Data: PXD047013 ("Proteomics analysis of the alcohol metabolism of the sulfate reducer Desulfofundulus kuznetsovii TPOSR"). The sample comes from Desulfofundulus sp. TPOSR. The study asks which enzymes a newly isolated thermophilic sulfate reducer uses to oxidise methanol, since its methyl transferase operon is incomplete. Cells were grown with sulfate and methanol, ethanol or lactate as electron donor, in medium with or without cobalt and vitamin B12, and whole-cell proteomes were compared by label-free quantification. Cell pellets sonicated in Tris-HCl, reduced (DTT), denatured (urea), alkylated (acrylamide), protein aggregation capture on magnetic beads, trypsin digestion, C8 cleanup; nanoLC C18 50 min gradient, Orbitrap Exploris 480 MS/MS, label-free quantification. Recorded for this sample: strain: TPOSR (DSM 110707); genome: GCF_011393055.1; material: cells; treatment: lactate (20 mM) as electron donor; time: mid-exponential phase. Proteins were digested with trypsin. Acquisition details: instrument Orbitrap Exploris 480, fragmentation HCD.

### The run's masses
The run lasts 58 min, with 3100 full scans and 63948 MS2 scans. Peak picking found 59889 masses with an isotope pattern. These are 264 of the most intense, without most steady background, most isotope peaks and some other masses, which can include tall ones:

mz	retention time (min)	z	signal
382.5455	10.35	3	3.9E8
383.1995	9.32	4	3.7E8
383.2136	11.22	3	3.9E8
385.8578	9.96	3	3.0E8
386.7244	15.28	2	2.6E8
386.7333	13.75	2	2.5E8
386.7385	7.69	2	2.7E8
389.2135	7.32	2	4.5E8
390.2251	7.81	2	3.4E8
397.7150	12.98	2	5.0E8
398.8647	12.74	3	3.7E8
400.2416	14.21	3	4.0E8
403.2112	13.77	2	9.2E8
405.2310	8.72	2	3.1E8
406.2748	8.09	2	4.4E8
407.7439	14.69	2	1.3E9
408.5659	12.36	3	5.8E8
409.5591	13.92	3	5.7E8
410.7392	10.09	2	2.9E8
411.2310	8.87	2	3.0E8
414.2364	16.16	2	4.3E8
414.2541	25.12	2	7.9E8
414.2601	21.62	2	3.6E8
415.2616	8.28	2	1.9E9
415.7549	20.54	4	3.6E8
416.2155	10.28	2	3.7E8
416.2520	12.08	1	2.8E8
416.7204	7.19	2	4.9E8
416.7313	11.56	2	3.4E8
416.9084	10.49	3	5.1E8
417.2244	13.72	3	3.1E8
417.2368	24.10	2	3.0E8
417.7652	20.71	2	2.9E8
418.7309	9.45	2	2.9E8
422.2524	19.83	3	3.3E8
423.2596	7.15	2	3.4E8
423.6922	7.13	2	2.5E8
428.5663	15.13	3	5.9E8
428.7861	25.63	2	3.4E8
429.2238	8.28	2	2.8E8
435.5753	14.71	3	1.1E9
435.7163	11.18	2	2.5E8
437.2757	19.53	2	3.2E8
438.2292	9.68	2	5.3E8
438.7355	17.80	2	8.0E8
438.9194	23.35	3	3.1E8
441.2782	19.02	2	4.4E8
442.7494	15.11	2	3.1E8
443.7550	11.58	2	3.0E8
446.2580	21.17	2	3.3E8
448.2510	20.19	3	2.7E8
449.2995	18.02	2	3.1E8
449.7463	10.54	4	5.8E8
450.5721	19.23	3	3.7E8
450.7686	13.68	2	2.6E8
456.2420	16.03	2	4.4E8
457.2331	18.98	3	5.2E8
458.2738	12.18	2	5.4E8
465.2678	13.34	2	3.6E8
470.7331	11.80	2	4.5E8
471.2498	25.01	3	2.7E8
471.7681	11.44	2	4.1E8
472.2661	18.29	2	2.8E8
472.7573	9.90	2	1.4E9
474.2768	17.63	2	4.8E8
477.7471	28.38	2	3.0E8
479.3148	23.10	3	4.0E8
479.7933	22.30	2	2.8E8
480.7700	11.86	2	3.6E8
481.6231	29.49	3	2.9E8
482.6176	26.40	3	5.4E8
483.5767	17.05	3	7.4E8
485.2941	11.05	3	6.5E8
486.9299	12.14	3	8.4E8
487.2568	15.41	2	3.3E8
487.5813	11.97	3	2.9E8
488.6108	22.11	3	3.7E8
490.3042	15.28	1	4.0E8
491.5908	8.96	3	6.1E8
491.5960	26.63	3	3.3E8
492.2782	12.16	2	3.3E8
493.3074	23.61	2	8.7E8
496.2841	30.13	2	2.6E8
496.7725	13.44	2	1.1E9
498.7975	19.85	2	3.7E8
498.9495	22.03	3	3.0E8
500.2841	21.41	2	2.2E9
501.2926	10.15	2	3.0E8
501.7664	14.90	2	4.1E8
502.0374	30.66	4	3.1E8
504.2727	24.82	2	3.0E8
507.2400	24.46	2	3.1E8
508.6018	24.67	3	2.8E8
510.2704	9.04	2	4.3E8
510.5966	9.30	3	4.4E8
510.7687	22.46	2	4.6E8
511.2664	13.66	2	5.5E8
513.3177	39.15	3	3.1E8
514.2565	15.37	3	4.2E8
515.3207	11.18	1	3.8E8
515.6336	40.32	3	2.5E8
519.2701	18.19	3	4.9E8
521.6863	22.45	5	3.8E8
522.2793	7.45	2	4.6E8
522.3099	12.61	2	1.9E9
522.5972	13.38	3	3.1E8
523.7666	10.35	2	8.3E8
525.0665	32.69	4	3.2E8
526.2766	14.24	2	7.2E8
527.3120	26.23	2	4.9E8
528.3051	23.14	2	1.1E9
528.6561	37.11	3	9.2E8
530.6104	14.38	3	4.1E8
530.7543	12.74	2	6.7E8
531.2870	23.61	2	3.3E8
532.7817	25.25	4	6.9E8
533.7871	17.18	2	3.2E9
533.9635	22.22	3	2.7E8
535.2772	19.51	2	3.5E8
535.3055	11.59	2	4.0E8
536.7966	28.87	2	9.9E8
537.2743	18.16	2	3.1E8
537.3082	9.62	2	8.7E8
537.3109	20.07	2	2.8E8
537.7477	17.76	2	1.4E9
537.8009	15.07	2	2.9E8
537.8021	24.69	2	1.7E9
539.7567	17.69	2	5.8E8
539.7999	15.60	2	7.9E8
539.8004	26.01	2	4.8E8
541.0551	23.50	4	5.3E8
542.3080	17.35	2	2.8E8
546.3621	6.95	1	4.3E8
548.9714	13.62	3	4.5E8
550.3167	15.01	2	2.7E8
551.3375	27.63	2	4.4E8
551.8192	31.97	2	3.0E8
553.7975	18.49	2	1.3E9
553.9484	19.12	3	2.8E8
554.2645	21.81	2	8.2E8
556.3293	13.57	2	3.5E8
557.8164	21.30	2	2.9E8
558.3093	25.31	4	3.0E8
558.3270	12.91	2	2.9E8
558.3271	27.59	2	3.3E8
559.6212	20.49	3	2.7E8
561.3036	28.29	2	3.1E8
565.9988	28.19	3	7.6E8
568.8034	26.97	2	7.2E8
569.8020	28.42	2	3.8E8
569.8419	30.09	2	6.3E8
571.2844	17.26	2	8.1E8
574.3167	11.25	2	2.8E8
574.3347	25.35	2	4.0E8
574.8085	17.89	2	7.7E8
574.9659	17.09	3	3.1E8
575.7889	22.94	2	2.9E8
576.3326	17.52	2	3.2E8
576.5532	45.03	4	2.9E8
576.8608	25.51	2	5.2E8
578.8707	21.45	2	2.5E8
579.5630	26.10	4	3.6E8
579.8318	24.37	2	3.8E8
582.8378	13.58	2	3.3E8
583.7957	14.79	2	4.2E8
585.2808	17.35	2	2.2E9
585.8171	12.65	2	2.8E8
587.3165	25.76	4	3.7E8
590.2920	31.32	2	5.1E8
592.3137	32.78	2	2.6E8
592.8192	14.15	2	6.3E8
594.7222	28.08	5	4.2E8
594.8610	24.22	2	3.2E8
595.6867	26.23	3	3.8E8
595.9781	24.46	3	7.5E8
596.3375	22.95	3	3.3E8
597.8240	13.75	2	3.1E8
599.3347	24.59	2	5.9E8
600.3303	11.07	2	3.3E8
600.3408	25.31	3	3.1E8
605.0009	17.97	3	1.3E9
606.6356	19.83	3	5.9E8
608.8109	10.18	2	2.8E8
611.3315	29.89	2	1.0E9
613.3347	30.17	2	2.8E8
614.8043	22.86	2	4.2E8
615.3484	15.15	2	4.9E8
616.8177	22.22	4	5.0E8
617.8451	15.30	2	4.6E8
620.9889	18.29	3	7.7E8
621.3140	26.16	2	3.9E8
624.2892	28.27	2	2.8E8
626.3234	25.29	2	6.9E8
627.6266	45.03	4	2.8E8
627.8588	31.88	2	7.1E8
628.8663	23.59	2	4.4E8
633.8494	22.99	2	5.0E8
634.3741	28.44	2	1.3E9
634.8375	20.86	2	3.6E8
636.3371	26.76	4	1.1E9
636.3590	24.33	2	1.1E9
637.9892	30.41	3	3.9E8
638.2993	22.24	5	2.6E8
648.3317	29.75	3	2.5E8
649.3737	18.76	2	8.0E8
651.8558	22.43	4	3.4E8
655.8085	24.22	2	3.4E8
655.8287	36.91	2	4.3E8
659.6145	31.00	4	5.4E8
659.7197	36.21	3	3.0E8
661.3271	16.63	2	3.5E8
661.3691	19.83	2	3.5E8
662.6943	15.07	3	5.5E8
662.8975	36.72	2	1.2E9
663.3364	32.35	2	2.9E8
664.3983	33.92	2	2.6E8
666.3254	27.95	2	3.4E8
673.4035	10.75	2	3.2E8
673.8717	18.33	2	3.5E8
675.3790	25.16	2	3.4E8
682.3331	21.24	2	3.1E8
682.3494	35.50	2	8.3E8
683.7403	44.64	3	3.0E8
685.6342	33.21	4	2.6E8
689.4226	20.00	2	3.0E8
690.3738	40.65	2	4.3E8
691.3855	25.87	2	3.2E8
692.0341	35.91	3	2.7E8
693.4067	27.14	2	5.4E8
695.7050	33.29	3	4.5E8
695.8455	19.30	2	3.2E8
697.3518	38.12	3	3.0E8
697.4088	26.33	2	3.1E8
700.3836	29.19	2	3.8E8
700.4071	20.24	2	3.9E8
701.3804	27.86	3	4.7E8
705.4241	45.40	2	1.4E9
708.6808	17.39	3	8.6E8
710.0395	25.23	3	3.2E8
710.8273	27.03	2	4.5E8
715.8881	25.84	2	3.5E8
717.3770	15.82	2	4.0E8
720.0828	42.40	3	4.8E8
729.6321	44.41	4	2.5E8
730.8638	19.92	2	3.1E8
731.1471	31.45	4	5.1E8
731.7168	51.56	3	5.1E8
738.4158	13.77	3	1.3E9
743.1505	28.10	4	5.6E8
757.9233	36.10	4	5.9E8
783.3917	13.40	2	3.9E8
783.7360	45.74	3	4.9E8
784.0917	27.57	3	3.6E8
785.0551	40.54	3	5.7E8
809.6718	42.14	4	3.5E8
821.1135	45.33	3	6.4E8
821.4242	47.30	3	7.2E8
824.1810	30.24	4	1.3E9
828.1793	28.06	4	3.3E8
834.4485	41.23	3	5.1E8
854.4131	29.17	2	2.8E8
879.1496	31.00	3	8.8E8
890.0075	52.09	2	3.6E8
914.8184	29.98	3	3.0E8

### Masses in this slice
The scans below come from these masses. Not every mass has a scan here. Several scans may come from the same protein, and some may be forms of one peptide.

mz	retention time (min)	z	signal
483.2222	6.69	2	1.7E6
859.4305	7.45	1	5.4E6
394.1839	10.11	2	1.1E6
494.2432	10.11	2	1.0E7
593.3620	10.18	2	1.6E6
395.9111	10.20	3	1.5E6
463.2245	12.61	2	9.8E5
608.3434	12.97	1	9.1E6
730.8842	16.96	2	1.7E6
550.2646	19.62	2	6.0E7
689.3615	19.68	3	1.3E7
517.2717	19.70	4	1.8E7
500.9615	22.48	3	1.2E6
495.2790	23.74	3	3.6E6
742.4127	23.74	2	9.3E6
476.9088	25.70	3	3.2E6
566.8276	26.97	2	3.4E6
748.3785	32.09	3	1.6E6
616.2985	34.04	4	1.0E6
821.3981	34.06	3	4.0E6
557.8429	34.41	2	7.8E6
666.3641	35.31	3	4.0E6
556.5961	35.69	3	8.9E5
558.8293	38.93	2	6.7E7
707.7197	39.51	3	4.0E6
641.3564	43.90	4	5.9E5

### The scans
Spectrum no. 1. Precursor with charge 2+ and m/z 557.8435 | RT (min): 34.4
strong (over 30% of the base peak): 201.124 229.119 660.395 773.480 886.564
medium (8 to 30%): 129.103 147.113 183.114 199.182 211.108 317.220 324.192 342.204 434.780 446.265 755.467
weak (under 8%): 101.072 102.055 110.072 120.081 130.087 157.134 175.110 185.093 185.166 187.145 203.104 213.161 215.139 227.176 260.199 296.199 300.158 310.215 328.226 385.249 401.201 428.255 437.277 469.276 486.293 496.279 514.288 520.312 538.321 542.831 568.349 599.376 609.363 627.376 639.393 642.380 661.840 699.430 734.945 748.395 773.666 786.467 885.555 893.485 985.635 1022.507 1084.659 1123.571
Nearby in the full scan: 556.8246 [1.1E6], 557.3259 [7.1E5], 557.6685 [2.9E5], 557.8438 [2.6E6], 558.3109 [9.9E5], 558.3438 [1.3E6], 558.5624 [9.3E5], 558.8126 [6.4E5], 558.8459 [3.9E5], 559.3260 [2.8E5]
Putative peptide: EVILTLEGLK (0.99)
Protein: Transcription elongation factor GreA (greA, A0A1M6JXJ7, Desulfofundulus thermosubterraneus)
Identified fragments: y1 147.11 | y2 260.20 | y3 317.22 | y4 446.27 | y6 660.40 | y7 773.48 | y8 886.56 | y9 985.64 | b2 229.12 | b3 342.20 | y1-H2O 129.10 | y1-NH3 130.09 | y4-H2O 428.26 | y6-H2O 642.38 | y7-H2O 755.47 | y8-H2O 2+ 434.78 | b2-H2O 211.11 | b3-H2O 324.19 | b4-H2O 437.28 | b5-H2O 538.32 | a1 102.06 | a2 201.12 | int VI-CO 185.17 | int LT-CO 187.15 | int IL-CO 199.18 | int VI 213.16 | int LT 215.14 | int IL 227.18 | int LEG 300.16 | int ILT-H2O 310.22 | int ILT 328.23 | int TLEG 401.20
Probable second peptide in the scan: LAGGVAVIQVGAATETEMKEKK (4+), giving b6 469.28 | b7 568.35 | y7 893.49 | y9 1123.57

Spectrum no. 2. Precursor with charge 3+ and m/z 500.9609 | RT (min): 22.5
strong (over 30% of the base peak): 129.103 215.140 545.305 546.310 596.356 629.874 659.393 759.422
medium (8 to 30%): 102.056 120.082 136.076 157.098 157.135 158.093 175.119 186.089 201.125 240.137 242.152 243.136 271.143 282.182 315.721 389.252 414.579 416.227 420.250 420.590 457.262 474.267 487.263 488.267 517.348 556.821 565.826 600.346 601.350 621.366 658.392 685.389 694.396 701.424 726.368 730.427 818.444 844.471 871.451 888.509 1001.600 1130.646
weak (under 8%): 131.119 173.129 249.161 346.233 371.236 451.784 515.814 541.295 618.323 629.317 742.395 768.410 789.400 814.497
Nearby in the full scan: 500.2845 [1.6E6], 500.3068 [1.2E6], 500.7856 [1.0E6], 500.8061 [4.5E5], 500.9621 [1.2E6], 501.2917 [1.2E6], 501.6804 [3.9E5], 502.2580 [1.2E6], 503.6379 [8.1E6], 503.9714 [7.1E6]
Putative peptide: LEKELEELK[Methyl]TVR (0.70)
Protein: Transcription elongation factor GreA (greA, A0A1M6JXJ7, Desulfofundulus thermosubterraneus), if the peptide is right
Identified fragments: y1 175.12 | y4 517.35 | y5 2+ 315.72 | y7 888.51 | y8 1001.60 | y9 1130.65 | y9 2+ 565.83 | y10 2+ 629.87 | y10 3+ 420.25 | y11 2+ 694.40 | b2 243.14 | b3 371.24 | b6 742.40 | b7 871.45 | y1-NH3 158.09 | y9-H2O 2+ 556.82 | y10-NH3 2+ 621.37 | y11-H2O 2+ 685.39 | a2 215.14 | imm. E 102.06

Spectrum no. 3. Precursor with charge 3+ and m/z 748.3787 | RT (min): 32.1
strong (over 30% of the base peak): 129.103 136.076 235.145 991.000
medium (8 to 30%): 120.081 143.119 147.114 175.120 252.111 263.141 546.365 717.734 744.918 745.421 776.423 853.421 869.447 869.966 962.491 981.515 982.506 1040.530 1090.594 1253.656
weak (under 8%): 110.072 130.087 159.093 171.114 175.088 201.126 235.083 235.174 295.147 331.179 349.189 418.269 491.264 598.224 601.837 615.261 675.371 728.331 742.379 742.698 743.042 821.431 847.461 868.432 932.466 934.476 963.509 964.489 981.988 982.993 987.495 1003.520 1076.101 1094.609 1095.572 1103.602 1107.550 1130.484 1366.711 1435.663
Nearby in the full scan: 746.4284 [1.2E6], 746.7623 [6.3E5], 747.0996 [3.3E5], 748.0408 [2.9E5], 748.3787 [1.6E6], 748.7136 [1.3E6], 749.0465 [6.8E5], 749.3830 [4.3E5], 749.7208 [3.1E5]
Putative peptide: YVGGEWNTIYK[Formyl]DWGKTAVK (0.20) / YVGGEWNT[Formyl]IYKDWGKTAVK (0.15)
Protein: Radical SAM family uncharacterized protein (SAMN02745219_01483, A0A1M6FIS1, Desulfofundulus thermosubterraneus), if the peptide is right
Identified fragments under the best match: y1 147.11 | y4 418.27 | y5 546.37 | y13 2+ 776.42 | y16 2+ 962.49 | y17 2+ 991.00 | y18 2+ 1040.53 | b2 263.14 | y1-H2O 129.10 | y1-NH3 130.09 | y4-NH3 2+ 201.13 | y17-H2O 2+ 981.99 | a2 235.15 | prec-H2O 3+ 742.38 | prec-NH3 3+ 742.70 | int AV-CO 143.12 | int AV 171.11 | imm. Y 136.08 | imm. W 159.09

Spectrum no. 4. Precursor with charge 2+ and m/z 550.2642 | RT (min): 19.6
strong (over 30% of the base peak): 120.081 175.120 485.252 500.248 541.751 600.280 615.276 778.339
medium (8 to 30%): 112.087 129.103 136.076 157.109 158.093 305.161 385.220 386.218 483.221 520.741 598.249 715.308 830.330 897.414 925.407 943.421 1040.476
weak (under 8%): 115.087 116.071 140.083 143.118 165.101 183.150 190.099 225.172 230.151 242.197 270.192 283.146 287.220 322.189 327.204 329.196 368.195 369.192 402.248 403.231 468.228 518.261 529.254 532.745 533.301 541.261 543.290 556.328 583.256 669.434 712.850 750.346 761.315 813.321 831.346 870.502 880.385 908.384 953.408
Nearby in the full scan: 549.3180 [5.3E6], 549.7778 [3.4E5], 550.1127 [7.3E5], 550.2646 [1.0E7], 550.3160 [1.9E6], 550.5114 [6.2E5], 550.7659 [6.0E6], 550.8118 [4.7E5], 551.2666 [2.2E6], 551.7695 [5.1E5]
Putative peptide: not identified

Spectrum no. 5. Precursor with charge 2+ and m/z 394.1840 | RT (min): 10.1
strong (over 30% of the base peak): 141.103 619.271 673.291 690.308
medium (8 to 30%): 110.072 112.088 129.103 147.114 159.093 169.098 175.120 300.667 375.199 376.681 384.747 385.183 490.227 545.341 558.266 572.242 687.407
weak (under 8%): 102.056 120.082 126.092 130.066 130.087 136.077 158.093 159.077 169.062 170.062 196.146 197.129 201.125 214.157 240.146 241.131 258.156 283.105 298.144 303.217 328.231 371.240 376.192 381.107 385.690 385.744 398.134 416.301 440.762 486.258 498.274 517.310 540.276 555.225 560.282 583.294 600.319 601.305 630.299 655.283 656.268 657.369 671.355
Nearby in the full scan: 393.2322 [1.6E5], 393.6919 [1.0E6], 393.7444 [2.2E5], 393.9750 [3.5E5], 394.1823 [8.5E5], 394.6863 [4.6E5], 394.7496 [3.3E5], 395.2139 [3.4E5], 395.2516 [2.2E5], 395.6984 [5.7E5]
Putative peptide: PAEDAER (0.98)
Protein: AAA family ATPase (GFC01_00425, A0A6N7IMD9, Desulfofundulus thermobenzoicus)
Identified fragments: y1 175.12 | y3 375.20 | y4 490.23 | y5 619.27 | y6 690.31 | b2 169.10 | b3 298.14 | y1-NH3 158.09 | a2 141.10 | prec-H2O 2+ 385.18 | imm. E 102.06 | imm. R-NH3 112.09

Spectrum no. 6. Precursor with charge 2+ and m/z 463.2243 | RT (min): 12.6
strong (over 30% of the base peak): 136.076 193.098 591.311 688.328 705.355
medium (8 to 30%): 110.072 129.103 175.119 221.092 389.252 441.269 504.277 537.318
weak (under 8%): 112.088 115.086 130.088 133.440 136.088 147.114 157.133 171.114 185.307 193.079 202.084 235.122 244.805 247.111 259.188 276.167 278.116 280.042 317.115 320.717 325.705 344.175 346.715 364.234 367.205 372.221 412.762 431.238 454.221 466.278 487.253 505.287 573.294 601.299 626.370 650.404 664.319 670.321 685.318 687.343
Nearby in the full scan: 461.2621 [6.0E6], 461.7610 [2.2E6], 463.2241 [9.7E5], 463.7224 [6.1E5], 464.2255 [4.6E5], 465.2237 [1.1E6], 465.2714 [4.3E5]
Putative peptide: GYNSDLTR (0.99)
Protein: Xaa-Pro aminopeptidase (SAMN02745219_01744, A0A1M6GIC1, Desulfofundulus thermosubterraneus)
Identified fragments: y1 175.12 | y2 276.17 | y3 389.25 | y4 504.28 | y5 591.31 | y6 705.36 | b2 221.09 | y4-NH3 487.25 | y6-H2O 687.34 | y6-NH3 688.33 | y6-H2O 2+ 344.18 | a2 193.10 | prec-H2O 2+ 454.22 | int NS 202.08 | int YN 278.12 | imm. R-NH3 112.09 | imm. Y 136.08

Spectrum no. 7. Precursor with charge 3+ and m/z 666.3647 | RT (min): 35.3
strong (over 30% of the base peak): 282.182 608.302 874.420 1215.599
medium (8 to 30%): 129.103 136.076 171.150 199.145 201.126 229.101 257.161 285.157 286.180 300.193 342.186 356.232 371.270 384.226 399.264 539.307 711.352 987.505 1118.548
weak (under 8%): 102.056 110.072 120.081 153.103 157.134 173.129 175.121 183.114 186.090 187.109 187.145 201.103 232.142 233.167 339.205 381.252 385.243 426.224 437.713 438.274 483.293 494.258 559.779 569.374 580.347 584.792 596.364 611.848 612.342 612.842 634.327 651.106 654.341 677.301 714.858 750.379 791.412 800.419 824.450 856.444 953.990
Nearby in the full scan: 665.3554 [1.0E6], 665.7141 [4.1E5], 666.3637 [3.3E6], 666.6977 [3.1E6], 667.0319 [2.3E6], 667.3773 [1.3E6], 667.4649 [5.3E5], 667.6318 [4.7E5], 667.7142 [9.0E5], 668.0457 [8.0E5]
Putative peptide: LSVVVAGGVPMIYGDLGHGR (0.99)
Protein: AAA family ATPase (GFC01_00425, A0A6N7IMD9, Desulfofundulus thermobenzoicus)
Identified fragments: y1 175.12 | y2 232.14 | y4 426.22 | y5 539.31 | y6 654.34 | y7 711.35 | y8 874.42 | y8 2+ 437.71 | y9 987.51 | y9 2+ 494.26 | y10 1118.55 | y10 2+ 559.78 | y11 1215.60 | y11 2+ 608.30 | y14 2+ 714.86 | y15 2+ 750.38 | b2 201.13 | b3 300.19 | b4 399.26 | b6 569.37 | y16-NH3 2+ 791.41 | b2-H2O 183.11 | b3-H2O 282.18 | b4-H2O 381.25 | a2 173.13 | a4 371.27 | int VV-CO 171.15 | int AGG 186.09 | int SV 187.11 | int VV 199.15 | int PM 229.10 | int VAGG 285.16 | int SVV 286.18 | int PMI 342.19 | int PMIYGD 677.30 | imm. H 110.07 | imm. Y 136.08

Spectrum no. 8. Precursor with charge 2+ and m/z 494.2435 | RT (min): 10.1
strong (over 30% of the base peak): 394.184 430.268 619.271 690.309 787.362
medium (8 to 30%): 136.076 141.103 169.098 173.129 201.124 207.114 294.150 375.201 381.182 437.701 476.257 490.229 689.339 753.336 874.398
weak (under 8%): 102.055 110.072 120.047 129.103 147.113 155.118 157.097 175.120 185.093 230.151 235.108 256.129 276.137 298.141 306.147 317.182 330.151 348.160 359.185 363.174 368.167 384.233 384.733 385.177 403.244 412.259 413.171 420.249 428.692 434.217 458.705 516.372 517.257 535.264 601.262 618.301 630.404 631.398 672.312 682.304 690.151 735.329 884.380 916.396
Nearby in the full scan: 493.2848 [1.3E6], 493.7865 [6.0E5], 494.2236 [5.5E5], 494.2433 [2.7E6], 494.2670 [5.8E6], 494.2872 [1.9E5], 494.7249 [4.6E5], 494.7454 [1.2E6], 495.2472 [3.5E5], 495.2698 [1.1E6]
Compared with scan 5, the neutral mass is about 200.12 Da heavier. The two peak together, so the shorter may have broken off the longer in the ion source. The peaks in common include that scan's y1, y3, y4, y5 and y6.
Putative peptide: ISPAEDAER (0.99)
Protein: AAA family ATPase (GFC01_00425, A0A6N7IMD9, Desulfofundulus thermobenzoicus)
Identified fragments: y1 175.12 | y3 375.20 | y4 490.23 | y5 619.27 | y6 690.31 | y7 787.36 | y7 2+ 394.18 | y8 874.40 | y8 2+ 437.70 | b2 201.12 | y5-H2O 601.26 | y7-H2O 2+ 385.18 | y8-H2O 2+ 428.69 | a2 173.13 | int PA-CO 141.10 | int SP-CO 157.10 | int PA 169.10 | int SP 185.09 | int SPA 256.13 | int PAE 298.14 | int PAED 413.17 | imm. E 102.06

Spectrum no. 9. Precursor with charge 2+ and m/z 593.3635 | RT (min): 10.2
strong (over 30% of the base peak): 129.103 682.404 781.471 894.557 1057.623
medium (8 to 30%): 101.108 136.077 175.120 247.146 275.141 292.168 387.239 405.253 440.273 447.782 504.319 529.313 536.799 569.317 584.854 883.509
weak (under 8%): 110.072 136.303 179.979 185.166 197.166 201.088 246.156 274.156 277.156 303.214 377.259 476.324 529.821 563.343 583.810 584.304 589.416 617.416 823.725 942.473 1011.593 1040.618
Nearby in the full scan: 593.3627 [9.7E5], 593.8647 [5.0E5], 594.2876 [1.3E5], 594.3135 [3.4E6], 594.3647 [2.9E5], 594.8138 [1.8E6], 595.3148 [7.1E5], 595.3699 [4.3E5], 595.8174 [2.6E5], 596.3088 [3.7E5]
Putative peptide: KYLVLEHKR (0.99)
Protein: Radical SAM family uncharacterized protein (SAMN02745219_01483, A0A1M6FIS1, Desulfofundulus thermosubterraneus)
Identified fragments: y1 175.12 | y2 303.21 | y3 440.27 | y4 569.32 | y5 682.40 | y6 781.47 | y7 894.56 | y7 2+ 447.78 | y8 1057.62 | y8 2+ 529.31 | b2 292.17 | b3 405.25 | b4 504.32 | b5 617.42 | b7 883.51 | b8 1011.59 | b2-H2O 274.16 | b2-NH3 275.14 | b3-H2O 387.24 | a1 101.11 | a3 377.26 | a4 476.32 | prec-NH3 2+ 584.85 | int YL 277.16 | imm. H 110.07 | imm. Y 136.08

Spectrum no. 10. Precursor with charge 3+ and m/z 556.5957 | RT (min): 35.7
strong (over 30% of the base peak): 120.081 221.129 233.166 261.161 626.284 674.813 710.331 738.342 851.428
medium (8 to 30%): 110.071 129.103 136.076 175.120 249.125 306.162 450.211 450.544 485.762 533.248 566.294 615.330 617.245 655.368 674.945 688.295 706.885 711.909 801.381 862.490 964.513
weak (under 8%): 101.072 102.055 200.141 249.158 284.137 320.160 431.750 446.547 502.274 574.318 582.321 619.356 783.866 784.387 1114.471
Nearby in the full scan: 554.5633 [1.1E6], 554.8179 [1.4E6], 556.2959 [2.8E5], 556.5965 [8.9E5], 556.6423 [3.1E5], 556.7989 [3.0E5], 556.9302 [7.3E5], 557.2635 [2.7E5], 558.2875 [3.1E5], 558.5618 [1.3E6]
Putative peptide: TFAPWVDMEREMR (0.99)
Protein: Radical SAM family uncharacterized protein (SAMN02745219_01483, A0A1M6FIS1, Desulfofundulus thermosubterraneus)
Identified fragments: y1 175.12 | y2 306.16 | y8 2+ 533.25 | y9 2+ 626.28 | y10 2+ 674.81 | y10 3+ 450.21 | y11 2+ 710.33 | y12 2+ 783.87 | b2 249.13 | b3 320.16 | a2 221.13 | imm. E 102.06 | imm. F 120.08 | y10 3+ 13C 450.54

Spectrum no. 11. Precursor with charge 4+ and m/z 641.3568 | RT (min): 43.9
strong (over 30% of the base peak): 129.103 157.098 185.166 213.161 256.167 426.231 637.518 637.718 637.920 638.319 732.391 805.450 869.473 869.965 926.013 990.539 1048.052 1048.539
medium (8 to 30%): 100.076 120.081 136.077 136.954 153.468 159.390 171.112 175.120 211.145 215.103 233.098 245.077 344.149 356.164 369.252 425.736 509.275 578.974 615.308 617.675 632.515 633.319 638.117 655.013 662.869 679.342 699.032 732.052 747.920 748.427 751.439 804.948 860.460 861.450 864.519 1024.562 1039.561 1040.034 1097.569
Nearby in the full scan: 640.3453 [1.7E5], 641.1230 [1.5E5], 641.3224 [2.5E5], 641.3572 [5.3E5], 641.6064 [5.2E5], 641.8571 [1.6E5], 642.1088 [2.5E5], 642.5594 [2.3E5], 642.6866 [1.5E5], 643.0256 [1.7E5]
Putative peptide: GVVLVDEIENGLHHSVLYKVWR (0.99)
Protein: AAA family ATPase (GFC01_00425, A0A6N7IMD9, Desulfofundulus thermobenzoicus)
Identified fragments: y1 175.12 | y5 751.44 | y6 864.52 | y10 2+ 662.87 | y12 2+ 747.92 | y13 2+ 804.95 | y14 2+ 869.47 | y15 2+ 926.01 | y15 3+ 617.68 | y16 2+ 990.54 | y17 2+ 1048.05 | y17 3+ 699.03 | y18 2+ 1097.57 | y18 3+ 732.05 | b2 157.10 | b3 256.17 | b4 369.25 | y14-H2O 2+ 860.46 | a2 129.10 | int GL 171.11 | int VL-CO 185.17 | int VL 213.16 | int VD 215.10 | int DE 245.08 | int VDE 344.15 | imm. Y 136.08 | y18 3+ 13C 732.39 | y12 2+ 13C 748.43 | y13 2+ 13C 805.45

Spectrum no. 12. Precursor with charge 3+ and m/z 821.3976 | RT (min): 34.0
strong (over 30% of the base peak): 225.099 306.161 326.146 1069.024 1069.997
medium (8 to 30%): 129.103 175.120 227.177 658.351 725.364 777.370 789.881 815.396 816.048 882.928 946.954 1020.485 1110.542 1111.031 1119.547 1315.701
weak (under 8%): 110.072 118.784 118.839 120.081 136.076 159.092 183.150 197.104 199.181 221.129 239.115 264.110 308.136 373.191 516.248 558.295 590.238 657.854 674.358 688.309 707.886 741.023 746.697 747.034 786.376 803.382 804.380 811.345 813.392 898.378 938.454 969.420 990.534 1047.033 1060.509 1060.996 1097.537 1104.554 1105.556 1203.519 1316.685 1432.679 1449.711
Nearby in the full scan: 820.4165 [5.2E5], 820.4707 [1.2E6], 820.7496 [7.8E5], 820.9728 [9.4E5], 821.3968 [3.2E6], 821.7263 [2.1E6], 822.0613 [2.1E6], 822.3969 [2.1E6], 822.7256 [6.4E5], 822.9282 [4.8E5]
Putative peptide: SHTPFQWEPQVEMEELYRR (0.90)
Protein: Radical SAM family uncharacterized protein (SAMN02745219_01483, A0A1M6FIS1, Desulfofundulus thermosubterraneus)
Identified fragments: y1 175.12 | y11 1449.71 | y11 2+ 725.36 | y12 2+ 789.88 | y13 2+ 882.93 | y14 2+ 946.95 | y15 2+ 1020.49 | y16 2+ 1069.02 | y17 2+ 1119.55 | y17 3+ 746.70 | b2 225.10 | b3 326.15 | y11-NH3 1432.68 | y14-NH3 2+ 938.45 | y16-NH3 2+ 1060.51 | y17-H2O 2+ 1110.54 | y17-NH3 2+ 1111.03 | b3-H2O 308.14 | a2 197.10 | prec-H2O 3+ 815.40 | int HT 239.12 | int PFQ 373.19 | int PFQWE 688.31 | imm. H 110.07 | imm. F 120.08 | imm. Y 136.08 | imm. W 159.09 | y17 3+ 13C 747.03

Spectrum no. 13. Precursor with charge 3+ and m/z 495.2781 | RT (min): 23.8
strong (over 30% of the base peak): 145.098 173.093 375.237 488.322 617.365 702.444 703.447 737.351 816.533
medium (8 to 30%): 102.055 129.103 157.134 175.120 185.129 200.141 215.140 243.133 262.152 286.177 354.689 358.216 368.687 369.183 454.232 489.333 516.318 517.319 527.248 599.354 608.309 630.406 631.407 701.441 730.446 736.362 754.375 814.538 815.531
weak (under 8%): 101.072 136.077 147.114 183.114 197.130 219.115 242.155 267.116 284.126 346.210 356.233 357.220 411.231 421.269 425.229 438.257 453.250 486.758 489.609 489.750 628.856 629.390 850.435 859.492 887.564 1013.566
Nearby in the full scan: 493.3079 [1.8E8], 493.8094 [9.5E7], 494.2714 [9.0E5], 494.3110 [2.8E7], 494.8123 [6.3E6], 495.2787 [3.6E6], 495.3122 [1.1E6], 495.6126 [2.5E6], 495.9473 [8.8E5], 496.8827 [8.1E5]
Putative peptide: QVKDPGEIELLSR (0.99)
Protein: Xaa-Pro aminopeptidase (SAMN02745219_01744, A0A1M6GIC1, Desulfofundulus thermosubterraneus)
Identified fragments: y1 175.12 | y2 262.15 | y3 375.24 | y4 488.32 | y5 617.37 | y6 730.45 | y7 859.49 | y9 1013.57 | b3 356.23 | b7 754.38 | y5-H2O 599.35 | b4-H2O 453.25 | b4-NH3 454.23 | b6-NH3 608.31 | b7-H2O 736.36 | b7-NH3 737.35 | b7-H2O 2+ 368.69 | b7-NH3 2+ 369.18 | b8-NH3 850.44 | b8-H2O 2+ 425.23 | b9-H2O 2+ 489.75 | a1 101.07 | a2 200.14 | int EI-CO 215.14 | int EI 243.13 | int PGE 284.13 | imm. E 102.06

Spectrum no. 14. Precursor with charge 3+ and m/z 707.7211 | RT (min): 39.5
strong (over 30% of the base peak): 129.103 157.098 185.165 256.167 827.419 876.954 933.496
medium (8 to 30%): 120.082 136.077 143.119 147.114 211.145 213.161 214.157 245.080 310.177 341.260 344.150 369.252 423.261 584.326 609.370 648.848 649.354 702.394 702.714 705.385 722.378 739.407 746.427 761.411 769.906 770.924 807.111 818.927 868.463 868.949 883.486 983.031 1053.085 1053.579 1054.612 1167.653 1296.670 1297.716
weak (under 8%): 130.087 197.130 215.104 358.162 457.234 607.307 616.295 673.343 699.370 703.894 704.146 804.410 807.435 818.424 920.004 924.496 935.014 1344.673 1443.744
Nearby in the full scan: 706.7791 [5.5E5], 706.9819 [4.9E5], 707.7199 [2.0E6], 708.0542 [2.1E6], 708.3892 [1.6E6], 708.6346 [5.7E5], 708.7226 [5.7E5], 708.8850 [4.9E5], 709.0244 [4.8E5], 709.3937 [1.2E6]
Against scan 11, the neutral mass is about 441.26 Da lighter. Shared peaks include that scan's b2, b3 and b4. Moved by the same mass, divided by the ion's charge: scan 11's y5 to 310.18 (y2 here), y6 to 423.26 (y3 here), y13 2+ to 584.33 (y10 2+ here), y14 2+ to 648.85 (y11 2+ here), y15 2+ to 705.39 (y12 2+ here).
Putative peptide: GVVLVDEIENGLHHSVLYK (0.99)
Protein: AAA family ATPase (GFC01_00425, A0A6N7IMD9, Desulfofundulus thermobenzoicus)
Identified fragments: y1 147.11 | y2 310.18 | y3 423.26 | y5 609.37 | y6 746.43 | y7 883.49 | y9 1053.58 | y10 2+ 584.33 | y11 1296.67 | y11 2+ 648.85 | y12 2+ 705.39 | y13 2+ 769.91 | y14 2+ 827.42 | y15 2+ 876.95 | y16 2+ 933.50 | y17 2+ 983.03 | b2 157.10 | b3 256.17 | b4 369.25 | y1-NH3 130.09 | y16-H2O 2+ 924.50 | a2 129.10 | int VL-CO 185.17 | int VL 213.16 | int VD 215.10 | int DE 245.08 | int VDE 344.15 | int DEI 358.16 | int LVDE 457.23 | imm. Y 136.08 | y11 2+ 13C 649.35

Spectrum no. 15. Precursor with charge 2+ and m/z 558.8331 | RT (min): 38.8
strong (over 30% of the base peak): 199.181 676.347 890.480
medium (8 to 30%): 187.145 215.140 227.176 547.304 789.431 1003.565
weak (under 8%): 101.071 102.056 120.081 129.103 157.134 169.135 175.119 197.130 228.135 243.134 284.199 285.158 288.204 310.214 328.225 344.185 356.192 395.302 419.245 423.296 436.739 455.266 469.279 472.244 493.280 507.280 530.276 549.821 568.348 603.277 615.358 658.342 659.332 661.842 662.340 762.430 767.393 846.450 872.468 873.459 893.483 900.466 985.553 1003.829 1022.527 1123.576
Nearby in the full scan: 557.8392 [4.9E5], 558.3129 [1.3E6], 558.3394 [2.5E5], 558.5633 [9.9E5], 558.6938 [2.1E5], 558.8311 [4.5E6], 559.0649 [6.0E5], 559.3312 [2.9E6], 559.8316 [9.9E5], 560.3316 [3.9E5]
Putative peptide: ILTLEQMLR (0.90)
Protein: Transcription elongation factor GreA (greA, A0A1M6JXJ7, Desulfofundulus thermosubterraneus)
Identified fragments: y1 175.12 | y2 288.20 | y3 419.25 | y4 547.30 | y5 676.35 | y6 789.43 | y7 890.48 | y8 1003.57 | b2 227.18 | b3 328.23 | y4-NH3 530.28 | y5-H2O 658.34 | y7-H2O 872.47 | y7-NH3 873.46 | y7-H2O 2+ 436.74 | y8-H2O 985.55 | y8-H2O 2+ 493.28 | b3-H2O 310.21 | b4-H2O 423.30 | a2 199.18 | prec-H2O 2+ 549.82 | int LT-CO 187.15 | int LT-H2O 197.13 | int LT 215.14 | int LE 243.13 | int TLE 344.19 | int TLEQ 472.24 | imm. Q 101.07 | imm. E 102.06
Probable second peptide in the scan: LAGGVAVIQVGAATETEMKEKK (4+), giving b6 469.28 | b7 568.35 | y7 893.48 | y8 1022.53 | y9 1123.58

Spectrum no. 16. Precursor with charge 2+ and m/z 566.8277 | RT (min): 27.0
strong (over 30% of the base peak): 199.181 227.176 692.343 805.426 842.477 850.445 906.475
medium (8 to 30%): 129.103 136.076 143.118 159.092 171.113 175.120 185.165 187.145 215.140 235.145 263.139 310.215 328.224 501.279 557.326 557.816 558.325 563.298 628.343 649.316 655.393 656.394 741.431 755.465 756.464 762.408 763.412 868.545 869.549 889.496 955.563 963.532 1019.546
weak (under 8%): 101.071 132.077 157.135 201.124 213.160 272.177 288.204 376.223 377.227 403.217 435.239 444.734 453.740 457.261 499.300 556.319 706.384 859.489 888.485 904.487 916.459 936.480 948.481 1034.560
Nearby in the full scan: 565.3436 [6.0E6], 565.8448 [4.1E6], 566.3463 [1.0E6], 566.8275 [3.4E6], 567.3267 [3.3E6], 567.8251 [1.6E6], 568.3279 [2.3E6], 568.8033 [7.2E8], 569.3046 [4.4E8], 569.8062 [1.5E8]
Compared with scan 15, this peptide measures about 15.99 Da heavier. Recurring here: that scan's b2, b3, y1 and y2. Moved by the same mass: that scan's y3 to 435.24, y4 to 563.30, y5 to 692.34, y6 to 805.43, y7 to 906.48.
Putative peptide: ILTLEQM[Oxidation]LR (0.99)
Protein: Transcription elongation factor GreA (greA, A0A1M6JXJ7, Desulfofundulus thermosubterraneus)
Identified fragments: y1 175.12 | y2 288.20 | y3 435.24 | y4 563.30 | y5 692.34 | y6 805.43 | y6 2+ 403.22 | y7 906.48 | y7 2+ 453.74 | b2 227.18 | b3 328.22 | y4-CH4SO 499.30 | y5-CH4SO 628.34 | y6-CH4SO 741.43 | y7-CH4SO 842.48 | y7-H2O 2+ 444.73 | y8-CH4SO 955.56 | y8-H2O 2+ 501.28 | b3-H2O 310.22 | a2 199.18 | prec-H2O 2+ 557.82 | int LT-CO 187.15 | int LT 215.14 | imm. Q 101.07
Probable second peptide in the scan: VAISGGFVEVR (2+), giving b2 171.11 | y7 763.41 | y8 850.45 | y9 963.53 | y10 1034.56

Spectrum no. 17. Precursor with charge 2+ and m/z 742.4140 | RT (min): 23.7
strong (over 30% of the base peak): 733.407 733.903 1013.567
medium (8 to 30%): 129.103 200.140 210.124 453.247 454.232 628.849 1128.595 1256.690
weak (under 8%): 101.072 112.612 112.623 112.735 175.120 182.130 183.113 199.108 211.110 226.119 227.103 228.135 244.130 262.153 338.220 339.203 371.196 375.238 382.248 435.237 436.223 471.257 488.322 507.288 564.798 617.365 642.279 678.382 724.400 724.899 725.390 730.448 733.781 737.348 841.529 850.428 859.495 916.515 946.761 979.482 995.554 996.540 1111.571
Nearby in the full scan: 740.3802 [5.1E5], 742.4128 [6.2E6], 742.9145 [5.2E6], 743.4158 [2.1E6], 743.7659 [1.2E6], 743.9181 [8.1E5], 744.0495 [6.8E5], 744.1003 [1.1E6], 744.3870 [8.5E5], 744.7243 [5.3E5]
Same neutral mass as scan 13, at another charge and at about the same time. The peaks in common include scan 13's y1, y2, y3, y4, y5, y6, y7 and y9.
Putative peptide: QVKDPGEIELLSR (0.99)
Protein: Xaa-Pro aminopeptidase (SAMN02745219_01744, A0A1M6GIC1, Desulfofundulus thermosubterraneus)
Identified fragments: y1 175.12 | y2 262.15 | y3 375.24 | y4 488.32 | y5 617.37 | y6 730.45 | y7 859.50 | y8 916.52 | y9 1013.57 | y9 2+ 507.29 | y10 1128.60 | y10 2+ 564.80 | y11 1256.69 | y11 2+ 628.85 | y12 2+ 678.38 | b2 228.14 | b4 471.26 | y9-H2O 995.55 | y9-NH3 996.54 | y10-NH3 1111.57 | b2-H2O 210.12 | b2-NH3 211.11 | b3-H2O 338.22 | b3-NH3 339.20 | b4-H2O 453.25 | b4-NH3 454.23 | b7-NH3 737.35 | b8-NH3 850.43 | b9-NH3 979.48 | a1 101.07 | a2 200.14 | prec-H2O 2+ 733.41 | prec-NH3 2+ 733.90 | int KD 244.13

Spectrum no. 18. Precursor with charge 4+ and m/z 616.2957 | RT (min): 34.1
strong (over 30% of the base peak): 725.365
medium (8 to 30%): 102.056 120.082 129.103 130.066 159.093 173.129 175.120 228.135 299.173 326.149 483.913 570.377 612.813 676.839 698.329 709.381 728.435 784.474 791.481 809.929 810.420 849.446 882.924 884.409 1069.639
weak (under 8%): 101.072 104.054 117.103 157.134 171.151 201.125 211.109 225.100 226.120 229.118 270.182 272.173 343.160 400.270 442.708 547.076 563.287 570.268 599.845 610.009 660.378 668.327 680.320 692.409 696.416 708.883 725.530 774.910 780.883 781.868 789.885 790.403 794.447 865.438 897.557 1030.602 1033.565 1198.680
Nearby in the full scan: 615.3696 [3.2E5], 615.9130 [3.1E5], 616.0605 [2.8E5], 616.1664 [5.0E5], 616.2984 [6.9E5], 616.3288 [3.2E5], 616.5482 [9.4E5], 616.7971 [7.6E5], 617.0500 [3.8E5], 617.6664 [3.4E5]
The same neutral mass as scan 12, at another charge and at about the same time. Recurring here: scan 12's b2, b3, y1, y11 2+, y12 2+ and y13 2+.
Putative peptide: SHTPFQWEPQVEMEELYRR (0.99)
Protein: Radical SAM family uncharacterized protein (SAMN02745219_01483, A0A1M6FIS1, Desulfofundulus thermosubterraneus)
Identified fragments: y1 175.12 | y9 2+ 612.81 | y10 2+ 676.84 | y11 2+ 725.37 | y11 3+ 483.91 | y12 2+ 789.89 | y13 2+ 882.92 | b2 225.10 | b3 326.15 | b5 570.27 | b6 698.33 | b7 884.41 | b7 2+ 442.71 | y10-NH3 2+ 668.33 | y12-H2O 2+ 780.88 | b6-H2O 680.32 | int VE-CO 201.13 | int VE-H2O 211.11 | int PQ 226.12 | int QV 228.14 | int VE 229.12 | imm. Q 101.07 | imm. E 102.06 | imm. M 104.05 | imm. F 120.08 | imm. W 159.09

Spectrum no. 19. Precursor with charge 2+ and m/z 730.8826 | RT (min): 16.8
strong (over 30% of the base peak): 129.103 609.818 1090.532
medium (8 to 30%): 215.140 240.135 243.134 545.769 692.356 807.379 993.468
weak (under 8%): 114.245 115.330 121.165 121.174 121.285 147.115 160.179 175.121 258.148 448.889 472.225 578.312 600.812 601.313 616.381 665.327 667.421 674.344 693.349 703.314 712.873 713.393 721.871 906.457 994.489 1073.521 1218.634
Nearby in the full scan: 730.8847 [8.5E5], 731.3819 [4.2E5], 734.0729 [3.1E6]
Putative peptide: IEKPSVDNFQAGR (0.99)
Protein: Uncharacterized protein (SAMN02745219_03264, A0A1M6LX63, Desulfofundulus thermosubterraneus)
Identified fragments: y1 175.12 | y5 578.31 | y6 692.36 | y7 807.38 | y8 906.46 | y9 993.47 | y10 1090.53 | y10 2+ 545.77 | y11 1218.63 | y11 2+ 609.82 | y12 2+ 674.34 | b2 243.13 | y10-NH3 1073.52 | y11-H2O 2+ 600.81 | y11-NH3 2+ 601.31 | y12-H2O 2+ 665.33 | a2 215.14 | prec-H2O 2+ 721.87 | int EK-H2O 240.14 | int EK 258.15

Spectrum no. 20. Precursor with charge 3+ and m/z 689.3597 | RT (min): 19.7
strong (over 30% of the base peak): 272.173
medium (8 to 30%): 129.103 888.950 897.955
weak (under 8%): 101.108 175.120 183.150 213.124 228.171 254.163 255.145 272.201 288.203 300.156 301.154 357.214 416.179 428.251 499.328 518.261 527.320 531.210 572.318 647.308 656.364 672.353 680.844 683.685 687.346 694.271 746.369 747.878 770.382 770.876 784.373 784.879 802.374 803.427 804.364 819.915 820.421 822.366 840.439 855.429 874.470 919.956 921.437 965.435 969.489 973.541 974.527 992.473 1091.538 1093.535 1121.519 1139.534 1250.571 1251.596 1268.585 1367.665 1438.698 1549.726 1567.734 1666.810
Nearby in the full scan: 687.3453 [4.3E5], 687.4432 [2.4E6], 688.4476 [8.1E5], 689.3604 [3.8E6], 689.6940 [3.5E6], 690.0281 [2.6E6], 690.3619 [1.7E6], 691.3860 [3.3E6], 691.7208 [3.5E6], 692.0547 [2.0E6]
Putative peptide: KVEAVEFAVKYDDGKDPR (0.99)
Protein: Putative pyruvate, phosphate dikinase regulatory protein (SAMN02745219_00018, A0A1M6A5T5, Desulfofundulus thermosubterraneus)
Identified fragments: y1 175.12 | y2 272.17 | y5 572.32 | y6 687.35 | y7 802.37 | y8 965.44 | y9 1093.54 | y13 2+ 770.38 | y14 2+ 819.92 | y15 2+ 855.43 | y16 2+ 919.96 | y17 2+ 969.49 | b2 228.17 | b3 357.21 | b4 428.25 | b5 527.32 | b6 656.36 | b7 803.43 | b8 874.47 | b9 973.54 | b13 2+ 747.88 | b15 2+ 840.44 | b16 2+ 897.96 | y2-H2O 254.16 | y2-NH3 255.15 | b16-H2O 2+ 888.95 | a1 101.11 | a5 499.33 | prec-NH3 3+ 683.69 | int VEA 300.16 | int DGK 301.15 | int DDGK 416.18 | y13 2+ 13C 770.88 | y14 2+ 13C 820.42

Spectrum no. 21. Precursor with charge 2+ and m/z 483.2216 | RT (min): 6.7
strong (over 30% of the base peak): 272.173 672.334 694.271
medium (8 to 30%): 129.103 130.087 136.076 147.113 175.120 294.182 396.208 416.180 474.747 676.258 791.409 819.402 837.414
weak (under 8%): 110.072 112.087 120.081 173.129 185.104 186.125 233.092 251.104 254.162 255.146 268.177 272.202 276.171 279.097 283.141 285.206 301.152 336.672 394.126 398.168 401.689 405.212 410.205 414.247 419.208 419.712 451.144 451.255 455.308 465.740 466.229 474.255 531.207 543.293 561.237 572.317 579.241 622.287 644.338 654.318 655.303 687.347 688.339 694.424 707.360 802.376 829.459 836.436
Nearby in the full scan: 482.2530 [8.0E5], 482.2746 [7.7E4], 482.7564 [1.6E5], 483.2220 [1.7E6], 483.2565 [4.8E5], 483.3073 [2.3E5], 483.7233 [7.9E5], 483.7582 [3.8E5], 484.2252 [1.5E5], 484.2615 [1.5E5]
Compared with scan 20, the neutral mass is about 1100.63 Da lighter. The peaks in common include scan 20's y1, y2, y5, y6 and y7.
Putative peptide: YDDGKDPR (0.99)
Protein: Putative pyruvate, phosphate dikinase regulatory protein (SAMN02745219_00018, A0A1M6A5T5, Desulfofundulus thermosubterraneus)
Identified fragments: y1 175.12 | y2 272.17 | y5 572.32 | y6 687.35 | y7 802.38 | y7 2+ 401.69 | b2 279.10 | b3 394.13 | b4 451.14 | b5 579.24 | b6 694.27 | y2-H2O 254.16 | y2-NH3 255.15 | b5-H2O 561.24 | b6-H2O 676.26 | a2 251.10 | int GK 186.13 | int DGK 301.15 | int DDGK 416.18 | imm. R-NH3 112.09 | imm. Y 136.08
Probable second peptide in the scan: KREEEFK (2+), giving y1 147.11 | b2 285.21 | y2 294.18 | b3 414.25 | b4 543.29 | b5 672.33 | b6 819.40 | y6 837.41

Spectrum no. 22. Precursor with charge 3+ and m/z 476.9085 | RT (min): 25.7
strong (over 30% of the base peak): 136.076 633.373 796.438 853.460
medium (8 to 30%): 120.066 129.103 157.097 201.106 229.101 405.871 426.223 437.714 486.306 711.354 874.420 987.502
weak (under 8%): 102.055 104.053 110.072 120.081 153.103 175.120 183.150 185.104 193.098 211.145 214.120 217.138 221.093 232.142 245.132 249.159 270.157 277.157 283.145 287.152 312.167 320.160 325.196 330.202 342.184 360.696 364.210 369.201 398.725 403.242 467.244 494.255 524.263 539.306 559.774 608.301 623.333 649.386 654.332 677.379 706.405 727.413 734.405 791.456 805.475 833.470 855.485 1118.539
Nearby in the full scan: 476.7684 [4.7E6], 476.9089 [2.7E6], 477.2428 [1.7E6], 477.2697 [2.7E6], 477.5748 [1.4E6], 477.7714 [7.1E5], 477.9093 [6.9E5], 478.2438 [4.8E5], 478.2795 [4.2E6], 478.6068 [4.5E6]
Relative to scan 7, the neutral mass is about 568.37 Da lighter. The peaks in common include scan 7's y7, y8, y8 2+, y9, y9 2+, y10, y10 2+ and y11 2+.
Putative peptide: GGVPMIYGDLGHGR (0.99)
Protein: AAA family ATPase (GFC01_00425, A0A6N7IMD9, Desulfofundulus thermobenzoicus)
Identified fragments: y1 175.12 | y2 232.14 | y3 369.20 | y3 2+ 185.10 | y4 426.22 | y5 539.31 | y5 2+ 270.16 | y6 654.33 | y7 711.35 | y8 874.42 | y8 2+ 437.71 | y9 987.50 | y9 2+ 494.26 | y10 1118.54 | y10 2+ 559.77 | y11 2+ 608.30 | y11 3+ 405.87 | b3 214.12 | int PMI 342.18 | imm. M 104.05 | imm. H 110.07 | imm. Y 136.08

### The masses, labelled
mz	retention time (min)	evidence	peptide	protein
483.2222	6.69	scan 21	YDDGKDPR	Putative pyruvate, phosphate dikinase regulatory protein (A0A1M6A5T5)
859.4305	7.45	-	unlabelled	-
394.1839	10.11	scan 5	PAEDAER	AAA family ATPase (A0A6N7IMD9)
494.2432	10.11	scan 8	ISPAEDAER	AAA family ATPase (A0A6N7IMD9)
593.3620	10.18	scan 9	KYLVLEHKR	Radical SAM family uncharacterized protein (A0A1M6FIS1)
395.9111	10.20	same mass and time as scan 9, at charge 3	KYLVLEHKR	Radical SAM family uncharacterized protein (A0A1M6FIS1)
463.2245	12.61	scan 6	GYNSDLTR	Xaa-Pro aminopeptidase (A0A1M6GIC1)
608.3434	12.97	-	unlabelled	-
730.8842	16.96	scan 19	IEKPSVDNFQAGR	Uncharacterized protein (A0A1M6LX63)
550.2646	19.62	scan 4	unlabelled	-
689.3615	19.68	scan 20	KVEAVEFAVKYDDGKDPR	Putative pyruvate, phosphate dikinase regulatory protein (A0A1M6A5T5)
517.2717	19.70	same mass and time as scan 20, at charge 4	KVEAVEFAVKYDDGKDPR	Putative pyruvate, phosphate dikinase regulatory protein (A0A1M6A5T5)
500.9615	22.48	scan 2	LEKELEELK[Methyl]TVR (uncertain)	greA, if the peptide is right
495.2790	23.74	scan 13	QVKDPGEIELLSR	Xaa-Pro aminopeptidase (A0A1M6GIC1)
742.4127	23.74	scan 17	QVKDPGEIELLSR	Xaa-Pro aminopeptidase (A0A1M6GIC1)
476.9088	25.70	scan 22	GGVPMIYGDLGHGR	AAA family ATPase (A0A6N7IMD9)
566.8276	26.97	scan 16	ILTLEQM[Oxidation]LR	greA
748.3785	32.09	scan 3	YVGGEWNTIYK[Formyl]DWGKTAVK (only a guess)	Radical SAM family uncharacterized protein (A0A1M6FIS1), if the peptide is right
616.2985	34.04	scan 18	SHTPFQWEPQVEMEELYRR	Radical SAM family uncharacterized protein (A0A1M6FIS1)
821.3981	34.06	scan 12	SHTPFQWEPQVEMEELYRR	Radical SAM family uncharacterized protein (A0A1M6FIS1)
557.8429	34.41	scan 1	EVILTLEGLK	greA
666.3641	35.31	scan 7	LSVVVAGGVPMIYGDLGHGR	AAA family ATPase (A0A6N7IMD9)
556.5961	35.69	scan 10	TFAPWVDMEREMR	Radical SAM family uncharacterized protein (A0A1M6FIS1)
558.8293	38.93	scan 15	ILTLEQMLR	greA
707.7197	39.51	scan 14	GVVLVDEIENGLHHSVLYK	AAA family ATPase (A0A6N7IMD9)
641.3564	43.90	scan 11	GVVLVDEIENGLHHSVLYKVWR	AAA family ATPase (A0A6N7IMD9)

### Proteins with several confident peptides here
- Scans 1, 15 and 16: 2 peptides of Transcription elongation factor GreA (greA, A0A1M6JXJ7, Desulfofundulus thermosubterraneus). These scans cover residues 5-14 and 64-72 of its 157 residues. Scan 2 may belong here too.
- Scans 5, 7, 8, 11, 14 and 22: 6 peptides of AAA family ATPase (GFC01_00425, A0A6N7IMD9, Desulfofundulus thermobenzoicus). These scans cover residues 191-199, 226-245 and 272-293 of its 364 residues.
- Scans 6, 13 and 17: 2 peptides of Xaa-Pro aminopeptidase (SAMN02745219_01744, A0A1M6GIC1, Desulfofundulus thermosubterraneus). These scans cover residues 130-142 and 223-230 of its 361 residues.
- Scans 9, 10, 12 and 18: 3 peptides of Radical SAM family uncharacterized protein (SAMN02745219_01483, A0A1M6FIS1, Desulfofundulus thermosubterraneus). These scans cover residues 71-83, 455-473 and 572-580 of its 619 residues. Scan 3 may belong here too.
- Scans 20 and 21: 2 peptides of Putative pyruvate, phosphate dikinase regulatory protein (SAMN02745219_00018, A0A1M6A5T5, Desulfofundulus thermosubterraneus). These scans cover residues 139-156 of its 290 residues.